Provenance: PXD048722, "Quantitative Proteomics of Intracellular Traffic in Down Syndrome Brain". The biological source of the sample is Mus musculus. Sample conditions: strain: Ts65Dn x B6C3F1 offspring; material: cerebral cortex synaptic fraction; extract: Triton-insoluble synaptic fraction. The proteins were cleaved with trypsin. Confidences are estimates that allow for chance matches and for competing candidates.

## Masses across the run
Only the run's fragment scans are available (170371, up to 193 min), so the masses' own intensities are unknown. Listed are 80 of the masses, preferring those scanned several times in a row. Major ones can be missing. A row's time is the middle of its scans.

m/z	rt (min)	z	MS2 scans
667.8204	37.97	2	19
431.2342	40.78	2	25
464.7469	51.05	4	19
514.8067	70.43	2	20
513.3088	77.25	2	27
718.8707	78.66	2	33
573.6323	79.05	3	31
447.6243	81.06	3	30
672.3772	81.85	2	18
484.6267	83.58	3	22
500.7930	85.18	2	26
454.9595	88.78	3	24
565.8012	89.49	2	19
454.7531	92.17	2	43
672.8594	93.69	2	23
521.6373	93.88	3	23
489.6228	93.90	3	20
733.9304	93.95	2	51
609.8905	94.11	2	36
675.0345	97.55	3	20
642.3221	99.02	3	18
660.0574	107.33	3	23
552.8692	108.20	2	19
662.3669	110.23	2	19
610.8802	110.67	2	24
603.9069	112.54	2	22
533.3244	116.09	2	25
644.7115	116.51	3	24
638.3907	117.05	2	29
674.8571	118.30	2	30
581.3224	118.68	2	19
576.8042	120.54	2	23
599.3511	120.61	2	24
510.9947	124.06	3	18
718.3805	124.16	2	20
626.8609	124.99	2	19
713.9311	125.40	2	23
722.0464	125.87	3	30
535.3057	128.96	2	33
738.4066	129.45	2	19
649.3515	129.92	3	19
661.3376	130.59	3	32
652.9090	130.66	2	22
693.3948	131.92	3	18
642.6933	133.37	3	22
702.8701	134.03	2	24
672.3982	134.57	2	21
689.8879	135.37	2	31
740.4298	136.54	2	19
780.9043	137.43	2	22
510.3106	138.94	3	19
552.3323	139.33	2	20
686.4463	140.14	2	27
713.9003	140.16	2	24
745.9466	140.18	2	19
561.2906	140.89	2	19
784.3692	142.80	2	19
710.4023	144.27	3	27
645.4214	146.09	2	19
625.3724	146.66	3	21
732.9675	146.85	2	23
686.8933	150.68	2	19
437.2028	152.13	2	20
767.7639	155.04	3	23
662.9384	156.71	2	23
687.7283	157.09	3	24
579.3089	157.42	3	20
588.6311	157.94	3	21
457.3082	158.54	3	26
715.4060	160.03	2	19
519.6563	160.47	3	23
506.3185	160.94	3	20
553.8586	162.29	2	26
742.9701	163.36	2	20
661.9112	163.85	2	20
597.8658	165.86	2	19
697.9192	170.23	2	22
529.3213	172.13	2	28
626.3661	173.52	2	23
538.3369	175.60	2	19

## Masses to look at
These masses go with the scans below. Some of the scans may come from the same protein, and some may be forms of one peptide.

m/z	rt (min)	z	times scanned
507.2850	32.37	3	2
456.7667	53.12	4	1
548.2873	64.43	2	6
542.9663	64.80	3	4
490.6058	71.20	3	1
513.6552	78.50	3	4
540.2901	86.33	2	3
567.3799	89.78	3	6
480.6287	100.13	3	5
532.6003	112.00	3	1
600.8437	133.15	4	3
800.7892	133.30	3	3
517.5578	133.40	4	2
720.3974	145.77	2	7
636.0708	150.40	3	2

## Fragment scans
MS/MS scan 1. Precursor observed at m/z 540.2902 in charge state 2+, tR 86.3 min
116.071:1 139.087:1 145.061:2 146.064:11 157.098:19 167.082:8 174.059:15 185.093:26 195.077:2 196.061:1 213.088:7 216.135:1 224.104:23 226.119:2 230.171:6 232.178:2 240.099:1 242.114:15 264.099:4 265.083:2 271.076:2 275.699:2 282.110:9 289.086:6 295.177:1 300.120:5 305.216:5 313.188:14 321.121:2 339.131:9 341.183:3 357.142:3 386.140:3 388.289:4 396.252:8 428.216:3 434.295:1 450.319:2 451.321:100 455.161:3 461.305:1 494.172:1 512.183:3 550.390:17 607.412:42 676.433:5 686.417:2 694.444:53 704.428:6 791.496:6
Assignment: (+42.01)-MDPSGVK(+304.21)
Posterior probability: 0.99
Close rivals: none close
Protein: Spectrin alpha chain, non-erythrocytic 1 (Sptan1, P16546)
Peaks accounted for: 145.061 (int SG), 146.064 (a1), 157.098 (int GV), 167.082 (int PS-H2O), 174.059 (b1), 185.093 (int PS), 213.088 (int DP), 224.104 (int PSG-H2O), 242.114 (int PSG), 271.076 (b2-H2O), 282.110 (int DPS-H2O), 289.086 (b2), 300.120 (int DPS), 305.216 (cleaved tag), 341.183 (int PSGV), 357.142 (int DPSG), 386.140 (b3), 396.252 (y5 2+), 434.295 (y1-NH3), 451.321 (y1), 455.161 (b4-H2O), 512.183 (b5-H2O), 550.390 (y2), 607.412 (y3), 676.433 (y4-H2O), 694.444 (y4), 791.496 (y5)

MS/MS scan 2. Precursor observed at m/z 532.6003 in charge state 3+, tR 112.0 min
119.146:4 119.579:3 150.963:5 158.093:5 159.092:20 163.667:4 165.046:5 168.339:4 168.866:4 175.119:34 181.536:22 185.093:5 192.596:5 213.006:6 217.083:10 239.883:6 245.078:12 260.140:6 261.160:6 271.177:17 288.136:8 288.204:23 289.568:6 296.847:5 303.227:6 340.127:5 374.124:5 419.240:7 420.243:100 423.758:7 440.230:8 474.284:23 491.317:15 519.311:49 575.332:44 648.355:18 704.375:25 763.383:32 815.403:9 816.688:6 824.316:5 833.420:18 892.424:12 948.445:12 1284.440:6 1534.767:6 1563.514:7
Assignment: (+304.21)-DVEDEETWIR
Posterior probability: 0.99
Close rivals: none close
Protein: Spectrin alpha chain, non-erythrocytic 1 (Sptan1, P16546)
Peaks accounted for: 158.093 (y1-NH3), 159.092 (imm(W)), 175.119 (y1), 217.083 (int ED-CO), 245.078 (int ED), 260.140 (int TW-CO), 271.177 (y2-NH3), 288.136 (int TW), 288.204 (y2), 374.124 (int EDE), 420.243 (b1), 474.284 (y3), 491.317 (a2), 519.311 (b2), 575.332 (y4), 648.355 (b3), 704.375 (y5), 763.383 (b4), 815.403 (y6-H2O), 833.420 (y6), 892.424 (b5), 948.445 (y7)

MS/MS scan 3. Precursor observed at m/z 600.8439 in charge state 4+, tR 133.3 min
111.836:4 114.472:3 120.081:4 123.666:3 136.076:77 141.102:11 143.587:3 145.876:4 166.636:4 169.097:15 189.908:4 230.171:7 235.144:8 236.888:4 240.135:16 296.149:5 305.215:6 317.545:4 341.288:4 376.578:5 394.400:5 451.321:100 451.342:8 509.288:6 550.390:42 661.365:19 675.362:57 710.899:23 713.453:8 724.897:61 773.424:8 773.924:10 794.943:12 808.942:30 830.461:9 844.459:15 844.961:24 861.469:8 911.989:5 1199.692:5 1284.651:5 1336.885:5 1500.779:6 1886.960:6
Assignment: (+304.21)-VEVNDRQGFVPAAYVK(+304.21)
Posterior probability: 0.99
Close rivals: none close
Protein: Spectrin alpha chain, non-erythrocytic 1 (Sptan1, P16546)
Peaks accounted for: 120.081 (imm(F)), 136.076 (imm(Y)), 141.102 (int PA-CO), 169.097 (int PA), 240.135 (int PAA), 305.215 (cleaved tag), 451.321 (y1), 509.288 (b6 2+), 550.390 (y2), 675.362 (b9 2+), 713.453 (y3), 724.897 (b10 2+), 773.424 (b11 2+), 773.924 (b11 2+ 13C), 808.942 (b12 2+), 844.459 (b13 2+), 844.961 (b13 2+ 13C), 861.469 (b5)

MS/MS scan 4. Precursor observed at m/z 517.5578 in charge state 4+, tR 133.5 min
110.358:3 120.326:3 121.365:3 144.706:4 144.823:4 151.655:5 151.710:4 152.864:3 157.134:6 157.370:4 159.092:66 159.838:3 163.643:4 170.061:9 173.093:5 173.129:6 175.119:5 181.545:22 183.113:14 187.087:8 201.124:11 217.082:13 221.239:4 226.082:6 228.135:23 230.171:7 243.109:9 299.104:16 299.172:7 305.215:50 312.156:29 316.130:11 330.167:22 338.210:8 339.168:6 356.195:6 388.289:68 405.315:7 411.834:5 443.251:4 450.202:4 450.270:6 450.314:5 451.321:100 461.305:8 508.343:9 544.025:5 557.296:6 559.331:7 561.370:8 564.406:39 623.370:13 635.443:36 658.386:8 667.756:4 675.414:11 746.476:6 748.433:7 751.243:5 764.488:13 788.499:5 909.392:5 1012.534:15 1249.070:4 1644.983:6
Assignment: LSELNQK(+304.21)WEALK(+304.21)
Posterior probability: 0.99
Close rivals: none close
Protein: Spectrin alpha chain, non-erythrocytic 1 (Sptan1, P16546)
Peaks accounted for: 159.092 (imm(W)), 173.129 (a2), 183.113 (b2-H2O), 201.124 (b2), 217.082 (int SE), 228.135 (int LN), 243.109 (int NQ), 305.215 (cleaved tag), 312.156 (b3-H2O), 316.130 (int WE), 330.167 (b3), 356.195 (int LNQ), 443.251 (b4), 451.321 (y1), 557.296 (b5), 559.331 (b7 2+), 561.370 (int QK(+304.21)), 564.406 (y2), 635.443 (y3), 675.414 (int NQK(+304.21)), 746.476 (y4-H2O), 748.433 (int K(+304.21)WE), 764.488 (y4), 788.499 (int LNQK(+304.21))

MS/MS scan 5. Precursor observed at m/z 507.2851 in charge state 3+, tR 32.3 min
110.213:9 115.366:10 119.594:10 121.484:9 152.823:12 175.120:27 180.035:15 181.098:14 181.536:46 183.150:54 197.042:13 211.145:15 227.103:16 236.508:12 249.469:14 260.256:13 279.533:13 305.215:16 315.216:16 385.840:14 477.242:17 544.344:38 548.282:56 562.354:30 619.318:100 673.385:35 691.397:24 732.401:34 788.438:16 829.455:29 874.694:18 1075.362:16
Assignment: EK(+304.21)EPIAASTNR
Posterior probability: 0.99
Close rivals: none close
Protein: Spectrin alpha chain, non-erythrocytic 1 (Sptan1, P16546)
Peaks accounted for: 175.120 (y1), 183.150 (int PI-CO), 211.145 (int PI), 227.103 (int EP), 305.215 (cleaved tag), 477.242 (y4), 544.344 (b2-H2O), 548.282 (y5), 562.354 (b2), 619.318 (y6), 673.385 (b3-H2O), 691.397 (b3), 732.401 (y7), 829.455 (y8)

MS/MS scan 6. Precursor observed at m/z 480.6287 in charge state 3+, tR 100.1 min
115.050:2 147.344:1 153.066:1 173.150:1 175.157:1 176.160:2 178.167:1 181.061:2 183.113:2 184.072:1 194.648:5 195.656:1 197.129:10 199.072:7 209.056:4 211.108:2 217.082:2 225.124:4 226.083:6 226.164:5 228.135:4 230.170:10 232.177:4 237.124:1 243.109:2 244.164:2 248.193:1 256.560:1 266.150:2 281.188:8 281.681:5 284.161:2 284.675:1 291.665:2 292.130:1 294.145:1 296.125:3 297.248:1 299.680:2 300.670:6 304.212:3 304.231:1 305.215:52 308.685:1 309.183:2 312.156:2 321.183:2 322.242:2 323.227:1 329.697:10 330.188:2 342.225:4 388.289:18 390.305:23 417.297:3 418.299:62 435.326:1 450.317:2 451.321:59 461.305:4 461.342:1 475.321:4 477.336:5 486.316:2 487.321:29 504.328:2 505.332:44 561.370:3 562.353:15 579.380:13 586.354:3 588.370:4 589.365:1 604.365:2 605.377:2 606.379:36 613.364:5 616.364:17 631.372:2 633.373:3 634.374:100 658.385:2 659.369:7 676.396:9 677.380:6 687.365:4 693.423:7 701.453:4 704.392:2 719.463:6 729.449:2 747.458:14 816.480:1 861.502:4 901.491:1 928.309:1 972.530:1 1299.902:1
Assignment: (+304.21)-LSELNQK(+304.21)
Posterior probability: 0.95
Close rivals: none close
Protein: Spectrin alpha chain, non-erythrocytic 1 (Sptan1, P16546)
Peaks accounted for: 199.072 (int SE-H2O), 217.082 (int SE), 226.164 (y1 2+), 228.135 (int LN), 243.109 (int NQ), 281.681 (y2-NH3 2+), 305.215 (cleaved tag), 390.305 (a1), 418.299 (b1), 451.321 (y1), 477.336 (a2), 487.321 (b2-H2O), 505.332 (b2), 561.370 (y2-H2O), 562.353 (y2-NH3), 579.380 (y2), 606.379 (a3), 616.364 (b3-H2O), 634.374 (b3), 676.396 (y3-NH3), 693.423 (y3), 719.463 (a4), 729.449 (b4-H2O), 747.458 (b4), 861.502 (b5), 972.530 (b6-NH3)

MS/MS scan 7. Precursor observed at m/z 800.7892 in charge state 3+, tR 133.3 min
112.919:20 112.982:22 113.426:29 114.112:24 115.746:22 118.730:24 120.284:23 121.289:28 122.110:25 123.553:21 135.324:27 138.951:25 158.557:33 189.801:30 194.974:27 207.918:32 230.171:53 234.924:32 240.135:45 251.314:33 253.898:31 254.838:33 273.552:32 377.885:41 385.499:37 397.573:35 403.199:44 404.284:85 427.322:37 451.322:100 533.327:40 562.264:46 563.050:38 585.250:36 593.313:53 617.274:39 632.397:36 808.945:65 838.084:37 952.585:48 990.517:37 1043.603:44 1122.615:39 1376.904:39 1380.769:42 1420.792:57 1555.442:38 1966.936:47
Assignment: (+304.21)-VEVNDRQGFVPAAYVK(+304.21)
Posterior probability: 0.90
Close rivals: none close
Protein: Spectrin alpha chain, non-erythrocytic 1 (Sptan1, P16546)
Peaks accounted for: 240.135 (int PAA), 403.199 (int PAAY), 404.284 (b1), 451.322 (y1), 533.327 (b2), 593.313 (b8-NH3 2+), 632.397 (b3), 808.945 (b12 2+), 952.585 (y6)

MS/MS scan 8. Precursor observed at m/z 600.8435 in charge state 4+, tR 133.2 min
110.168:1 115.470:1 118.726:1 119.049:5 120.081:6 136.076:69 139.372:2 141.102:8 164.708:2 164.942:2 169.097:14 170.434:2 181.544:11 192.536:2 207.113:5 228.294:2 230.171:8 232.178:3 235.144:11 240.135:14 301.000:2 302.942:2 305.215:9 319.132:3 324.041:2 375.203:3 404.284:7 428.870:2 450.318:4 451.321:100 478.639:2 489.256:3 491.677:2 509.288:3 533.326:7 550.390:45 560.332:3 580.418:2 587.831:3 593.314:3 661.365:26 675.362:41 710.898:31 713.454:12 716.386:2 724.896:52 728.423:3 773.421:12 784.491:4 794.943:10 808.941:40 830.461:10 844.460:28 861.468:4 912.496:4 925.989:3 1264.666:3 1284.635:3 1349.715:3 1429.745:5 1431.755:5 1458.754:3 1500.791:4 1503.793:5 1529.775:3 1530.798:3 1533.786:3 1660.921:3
The same neutral mass as scan 7, at another charge and at about the same time. Shared peaks include that scan's b1, b2, b12 2+ and y1.
Assignment: (+304.21)-VEVNDRQGFVPAAYVK(+304.21)
Posterior probability: 0.99
Close rivals: none close
Protein: Spectrin alpha chain, non-erythrocytic 1 (Sptan1, P16546)
Peaks accounted for: 120.081 (imm(F)), 136.076 (imm(Y)), 141.102 (int PA-CO), 169.097 (int PA), 240.135 (int PAA), 305.215 (cleaved tag), 404.284 (b1), 451.321 (y1), 489.256 (int RQGF), 509.288 (b6 2+), 533.326 (b2), 550.390 (y2), 593.314 (b8-NH3 2+), 675.362 (b9 2+), 713.454 (y3), 716.386 (b10-NH3 2+), 724.896 (b10 2+), 728.423 (b4-H2O), 773.421 (b11 2+), 784.491 (y4), 808.941 (b12 2+), 844.460 (b13 2+), 861.468 (b5), 925.989 (b14 2+), 1349.715 (b9), 1431.755 (b10-NH3)

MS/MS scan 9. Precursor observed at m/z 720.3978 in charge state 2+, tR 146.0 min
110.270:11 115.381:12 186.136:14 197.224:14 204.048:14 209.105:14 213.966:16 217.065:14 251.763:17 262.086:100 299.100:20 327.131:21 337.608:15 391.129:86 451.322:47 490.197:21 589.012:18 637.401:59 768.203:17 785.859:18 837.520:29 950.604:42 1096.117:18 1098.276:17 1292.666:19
Assignment: M(+15.99)NEVISLWK(+304.21)
Posterior probability: 0.99
Close rivals: none close
Protein: Spectrin alpha chain, non-erythrocytic 1 (Sptan1, P16546)
Peaks accounted for: 262.086 (b2), 327.131 (b3-CH4SO), 391.129 (b3), 451.322 (y1), 490.197 (b4), 637.401 (y2), 837.520 (y4), 950.604 (y5)

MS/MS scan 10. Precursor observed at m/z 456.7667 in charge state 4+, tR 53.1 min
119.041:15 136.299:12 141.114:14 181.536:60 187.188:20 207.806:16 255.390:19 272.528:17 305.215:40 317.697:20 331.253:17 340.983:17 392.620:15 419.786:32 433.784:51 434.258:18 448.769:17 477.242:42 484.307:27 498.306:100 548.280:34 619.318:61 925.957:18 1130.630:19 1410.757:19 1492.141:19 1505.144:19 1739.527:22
Against scan 5, this peptide measures about 304.20 Da heavier. The peaks in common include scan 5's y4, y5 and y6.
Assignment: (+304.21)-EK(+304.21)EPIAASTNR
Posterior probability: 0.99
Close rivals: none close
Protein: Spectrin alpha chain, non-erythrocytic 1 (Sptan1, P16546)
Peaks accounted for: 305.215 (cleaved tag), 433.784 (b2 2+), 434.258 (b1), 477.242 (y4), 498.306 (b3 2+), 548.280 (y5), 619.318 (y6)

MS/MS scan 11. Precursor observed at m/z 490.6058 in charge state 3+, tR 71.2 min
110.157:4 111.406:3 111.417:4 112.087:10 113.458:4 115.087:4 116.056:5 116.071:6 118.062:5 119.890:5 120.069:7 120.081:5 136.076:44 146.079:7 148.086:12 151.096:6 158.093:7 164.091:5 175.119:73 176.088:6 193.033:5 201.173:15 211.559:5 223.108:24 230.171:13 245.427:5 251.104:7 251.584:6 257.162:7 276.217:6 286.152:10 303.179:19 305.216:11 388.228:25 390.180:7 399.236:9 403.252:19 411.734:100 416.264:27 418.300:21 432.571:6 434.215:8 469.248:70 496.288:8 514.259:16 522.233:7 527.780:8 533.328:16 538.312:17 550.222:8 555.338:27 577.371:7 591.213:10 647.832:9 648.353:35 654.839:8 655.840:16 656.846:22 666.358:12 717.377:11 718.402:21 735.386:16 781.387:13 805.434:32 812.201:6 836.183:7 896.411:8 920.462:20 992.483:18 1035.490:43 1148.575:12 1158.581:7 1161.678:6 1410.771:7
Assignment: (+304.21)-LDDSYRLQR
Posterior probability: 0.99
Close rivals: none close
Protein: Spectrin alpha chain, non-erythrocytic 1 (Sptan1, P16546)
Peaks accounted for: 112.087 (imm(R-NH3)), 136.076 (imm(Y)), 158.093 (y1-NH3), 175.119 (y1), 223.108 (int SY-CO), 251.104 (int SY), 286.152 (y2-NH3), 303.179 (y2), 305.216 (cleaved tag), 399.236 (y3-NH3), 411.734 (y6 2+), 416.264 (y3), 418.300 (b1), 469.248 (y7 2+), 522.233 (int DSYR), 527.780 (b6 2+), 533.328 (b2), 555.338 (y4-NH3), 648.353 (b3), 717.377 (b4-H2O), 718.402 (y5-NH3), 735.386 (b4), 805.434 (y6-NH3), 920.462 (y7-NH3), 1035.490 (y8-NH3)

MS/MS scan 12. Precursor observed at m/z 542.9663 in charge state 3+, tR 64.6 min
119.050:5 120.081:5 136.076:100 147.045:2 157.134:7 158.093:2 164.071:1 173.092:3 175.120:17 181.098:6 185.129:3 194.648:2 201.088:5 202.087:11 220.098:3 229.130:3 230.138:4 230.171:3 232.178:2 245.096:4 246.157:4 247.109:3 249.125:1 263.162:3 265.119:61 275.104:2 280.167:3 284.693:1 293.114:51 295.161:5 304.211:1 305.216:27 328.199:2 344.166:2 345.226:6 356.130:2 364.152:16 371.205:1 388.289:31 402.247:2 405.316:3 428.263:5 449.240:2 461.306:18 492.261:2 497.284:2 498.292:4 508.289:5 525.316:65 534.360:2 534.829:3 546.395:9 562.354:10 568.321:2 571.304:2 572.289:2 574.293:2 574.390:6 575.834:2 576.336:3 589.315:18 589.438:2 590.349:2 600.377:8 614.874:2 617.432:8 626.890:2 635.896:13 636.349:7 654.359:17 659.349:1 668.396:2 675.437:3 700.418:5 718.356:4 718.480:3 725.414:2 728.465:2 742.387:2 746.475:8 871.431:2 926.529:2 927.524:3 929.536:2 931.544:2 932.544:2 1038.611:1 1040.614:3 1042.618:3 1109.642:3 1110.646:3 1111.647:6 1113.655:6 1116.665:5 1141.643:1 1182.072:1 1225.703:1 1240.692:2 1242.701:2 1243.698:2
Assignment: YEALK(+304.21)EPM(+15.99)VAR
Posterior probability: 0.99
Close rivals: none close
Protein: Spectrin alpha chain, non-erythrocytic 1 (Sptan1, P16546)
Peaks accounted for: 136.076 (imm(Y)), 157.134 (int AL-CO), 158.093 (y1-NH3), 173.092 (int EA-CO), 175.120 (y1), 185.129 (int AL), 201.088 (int EA), 229.130 (y2-NH3), 245.096 (int PM(+15.99)), 246.157 (y2), 263.162 (y5-CH4SO 2+), 265.119 (a2), 275.104 (b2-H2O), 293.114 (b2), 295.161 (y5 2+), 305.216 (cleaved tag), 328.199 (y3-NH3), 344.166 (int PM(+15.99)V), 345.226 (y3), 364.152 (b3), 428.263 (y4-CH4SO), 492.261 (y4), 525.316 (y5-CH4SO), 534.360 (int K(+304.21)E-CO), 546.395 (int LK(+304.21)), 562.354 (int K(+304.21)E), 568.321 (b7 2+), 572.289 (y5-NH3), 575.834 (y7 2+), 589.315 (y5), 617.432 (int ALK(+304.21)), 654.359 (y6-CH4SO), 675.437 (int LK(+304.21)E), 718.356 (y6), 746.475 (int EALK(+304.21))

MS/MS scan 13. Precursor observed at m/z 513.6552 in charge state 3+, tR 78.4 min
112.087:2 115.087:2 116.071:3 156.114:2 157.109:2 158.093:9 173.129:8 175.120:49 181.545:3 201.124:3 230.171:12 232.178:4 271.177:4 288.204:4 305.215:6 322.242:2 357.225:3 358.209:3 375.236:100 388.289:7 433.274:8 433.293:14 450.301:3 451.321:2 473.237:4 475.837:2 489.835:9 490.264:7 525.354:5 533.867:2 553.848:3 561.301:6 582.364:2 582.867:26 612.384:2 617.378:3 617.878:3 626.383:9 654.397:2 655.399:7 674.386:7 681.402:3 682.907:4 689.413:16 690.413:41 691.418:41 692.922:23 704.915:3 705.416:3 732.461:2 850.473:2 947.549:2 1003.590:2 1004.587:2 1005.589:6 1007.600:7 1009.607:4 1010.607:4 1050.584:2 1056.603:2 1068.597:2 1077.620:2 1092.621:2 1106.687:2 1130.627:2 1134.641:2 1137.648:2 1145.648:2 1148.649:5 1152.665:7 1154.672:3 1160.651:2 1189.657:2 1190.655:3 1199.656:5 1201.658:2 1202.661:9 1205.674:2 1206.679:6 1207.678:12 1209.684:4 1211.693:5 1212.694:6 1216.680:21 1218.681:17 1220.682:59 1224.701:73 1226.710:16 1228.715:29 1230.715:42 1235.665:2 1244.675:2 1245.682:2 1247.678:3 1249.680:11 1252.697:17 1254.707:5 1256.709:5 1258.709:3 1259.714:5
Assignment: (+304.21)-QK(+304.21)LADSLR
Posterior probability: 0.99
Close rivals: none close
Protein: Spectrin alpha chain, non-erythrocytic 1 (Sptan1, P16546)
Peaks accounted for: 112.087 (imm(R-NH3)), 157.109 (y1-H2O), 158.093 (y1-NH3), 175.120 (y1), 271.177 (y2-NH3), 288.204 (y2), 305.215 (cleaved tag), 357.225 (y3-H2O), 358.209 (y3-NH3), 375.236 (y3), 433.274 (b1), 433.293 (b2 2+), 473.237 (y4-NH3), 489.835 (b3 2+), 490.264 (y4), 525.354 (b4 2+), 553.848 (y7 2+), 561.301 (y5), 582.867 (b5 2+), 617.378 (b6-H2O 2+), 617.878 (b6-H2O 2+ 13C), 626.383 (b6 2+), 674.386 (y6), 732.461 (int K(+304.21)LAD), 1106.687 (y7)

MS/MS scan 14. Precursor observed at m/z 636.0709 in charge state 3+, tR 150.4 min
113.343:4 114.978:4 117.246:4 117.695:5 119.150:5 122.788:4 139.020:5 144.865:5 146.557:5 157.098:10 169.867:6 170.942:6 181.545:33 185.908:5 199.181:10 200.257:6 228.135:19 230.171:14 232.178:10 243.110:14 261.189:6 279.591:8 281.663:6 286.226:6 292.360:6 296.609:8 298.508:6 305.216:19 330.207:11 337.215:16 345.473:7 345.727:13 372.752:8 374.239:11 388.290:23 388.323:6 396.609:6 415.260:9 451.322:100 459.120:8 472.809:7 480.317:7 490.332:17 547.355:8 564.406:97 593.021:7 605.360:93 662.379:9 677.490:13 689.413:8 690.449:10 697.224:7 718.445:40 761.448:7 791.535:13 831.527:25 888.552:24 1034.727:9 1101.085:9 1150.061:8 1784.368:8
Assignment: GK(+304.21)DLIGVQNLLK(+304.21)
Posterior probability: 0.99
Close rivals: none close
Protein: Spectrin alpha chain, non-erythrocytic 1 (Sptan1, P16546)
Peaks accounted for: 157.098 (int GV), 228.135 (int VQ), 243.110 (int QN), 305.216 (cleaved tag), 451.322 (y1), 490.332 (b2), 564.406 (y2), 605.360 (b3), 677.490 (y3), 690.449 (a4), 718.445 (b4), 791.535 (y4), 831.527 (b5), 888.552 (b6)

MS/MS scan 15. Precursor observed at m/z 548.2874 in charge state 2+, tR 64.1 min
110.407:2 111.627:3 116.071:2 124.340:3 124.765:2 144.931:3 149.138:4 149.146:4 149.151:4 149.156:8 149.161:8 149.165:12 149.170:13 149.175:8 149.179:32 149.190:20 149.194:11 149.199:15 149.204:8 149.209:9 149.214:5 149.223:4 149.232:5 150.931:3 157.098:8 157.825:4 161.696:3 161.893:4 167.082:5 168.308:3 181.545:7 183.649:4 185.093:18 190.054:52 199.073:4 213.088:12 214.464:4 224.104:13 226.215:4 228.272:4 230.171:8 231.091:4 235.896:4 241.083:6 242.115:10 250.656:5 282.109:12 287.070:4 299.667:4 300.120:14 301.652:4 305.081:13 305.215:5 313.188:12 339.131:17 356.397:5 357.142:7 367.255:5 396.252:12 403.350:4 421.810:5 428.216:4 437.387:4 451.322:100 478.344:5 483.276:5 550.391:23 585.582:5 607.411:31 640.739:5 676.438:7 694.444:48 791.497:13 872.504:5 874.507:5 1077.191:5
Against scan 1, this peptide measures about 15.99 Da heavier. The peaks in common include scan 1's y1, y2, y3, y4, y5 and y5 2+. Moved by the same mass: scan 1's b1 to 190.054, b2 to 305.081.
Assignment: (+42.01)-M(+15.99)DPSGVK(+304.21)
Posterior probability: 0.99
Close rivals: none close
Protein: Spectrin alpha chain, non-erythrocytic 1 (Sptan1, P16546)
Peaks accounted for: 190.054 (b1), 224.104 (int PSG-H2O), 241.083 (b2-CH4SO), 242.115 (int PSG), 282.109 (int DPS-H2O), 287.070 (b2-H2O), 300.120 (int DPS), 305.081 (b2), 305.215 (cleaved tag), 357.142 (int DPSG), 396.252 (y5 2+), 451.322 (y1), 550.391 (y2), 607.411 (y3), 676.438 (y4-H2O), 694.444 (y4), 791.497 (y5)

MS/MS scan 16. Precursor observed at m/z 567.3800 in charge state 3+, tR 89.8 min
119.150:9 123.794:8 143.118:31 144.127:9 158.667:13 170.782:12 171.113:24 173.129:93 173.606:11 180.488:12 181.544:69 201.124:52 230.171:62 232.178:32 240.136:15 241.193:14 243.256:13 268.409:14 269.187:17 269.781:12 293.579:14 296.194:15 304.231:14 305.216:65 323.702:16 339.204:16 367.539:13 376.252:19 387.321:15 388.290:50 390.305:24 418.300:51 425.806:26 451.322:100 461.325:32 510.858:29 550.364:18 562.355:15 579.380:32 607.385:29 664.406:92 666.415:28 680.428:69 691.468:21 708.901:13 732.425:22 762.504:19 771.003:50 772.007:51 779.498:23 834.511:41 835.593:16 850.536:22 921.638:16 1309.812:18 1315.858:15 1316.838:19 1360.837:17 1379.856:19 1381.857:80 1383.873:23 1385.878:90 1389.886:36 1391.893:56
Assignment: (+304.21)-IK(+304.21)AVTQK(+304.21)
Posterior probability: 0.98
Close rivals: none close
Protein: Spectrin alpha chain, non-erythrocytic 1 (Sptan1, P16546)
Peaks accounted for: 305.216 (cleaved tag), 390.305 (a1), 418.300 (b1), 425.806 (b2 2+), 451.322 (y1), 461.325 (b3 2+), 510.858 (b4 2+), 562.355 (y2-NH3), 579.380 (y2), 680.428 (y3), 779.498 (y4), 850.536 (y5), 921.638 (b3)

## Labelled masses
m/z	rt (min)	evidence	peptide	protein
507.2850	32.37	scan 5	EK(+304.21)EPIAASTNR	Sptan1
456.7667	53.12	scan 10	(+304.21)-EK(+304.21)EPIAASTNR	Sptan1
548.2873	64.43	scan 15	(+42.01)-M(+15.99)DPSGVK(+304.21)	Sptan1
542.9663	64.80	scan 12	YEALK(+304.21)EPM(+15.99)VAR	Sptan1
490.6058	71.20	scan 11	(+304.21)-LDDSYRLQR	Sptan1
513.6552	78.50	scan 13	(+304.21)-QK(+304.21)LADSLR	Sptan1
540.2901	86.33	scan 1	(+42.01)-MDPSGVK(+304.21)	Sptan1
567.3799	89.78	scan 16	(+304.21)-IK(+304.21)AVTQK(+304.21)	Sptan1
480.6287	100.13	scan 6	(+304.21)-LSELNQK(+304.21)	Sptan1
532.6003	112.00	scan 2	(+304.21)-DVEDEETWIR	Sptan1
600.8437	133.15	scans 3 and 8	(+304.21)-VEVNDRQGFVPAAYVK(+304.21)	Sptan1
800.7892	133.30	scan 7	(+304.21)-VEVNDRQGFVPAAYVK(+304.21)	Sptan1
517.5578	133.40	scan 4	LSELNQK(+304.21)WEALK(+304.21)	Sptan1
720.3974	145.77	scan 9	M(+15.99)NEVISLWK(+304.21)	Sptan1
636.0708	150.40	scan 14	GK(+304.21)DLIGVQNLLK(+304.21)	Sptan1

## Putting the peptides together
- Scans 1, 2, 3, 4, 5, 6, 7, 8, 9, 10, 11, 12, 13, 14, 15 and 16: 12 peptides of Spectrin alpha chain, non-erythrocytic 1 (Sptan1, P16546). These scans cover residues 1-7, 357-365, 653-661, 766-776, 778-785, 792-824, 840-846, 865-876 and 1007-1022 of its 2472 residues.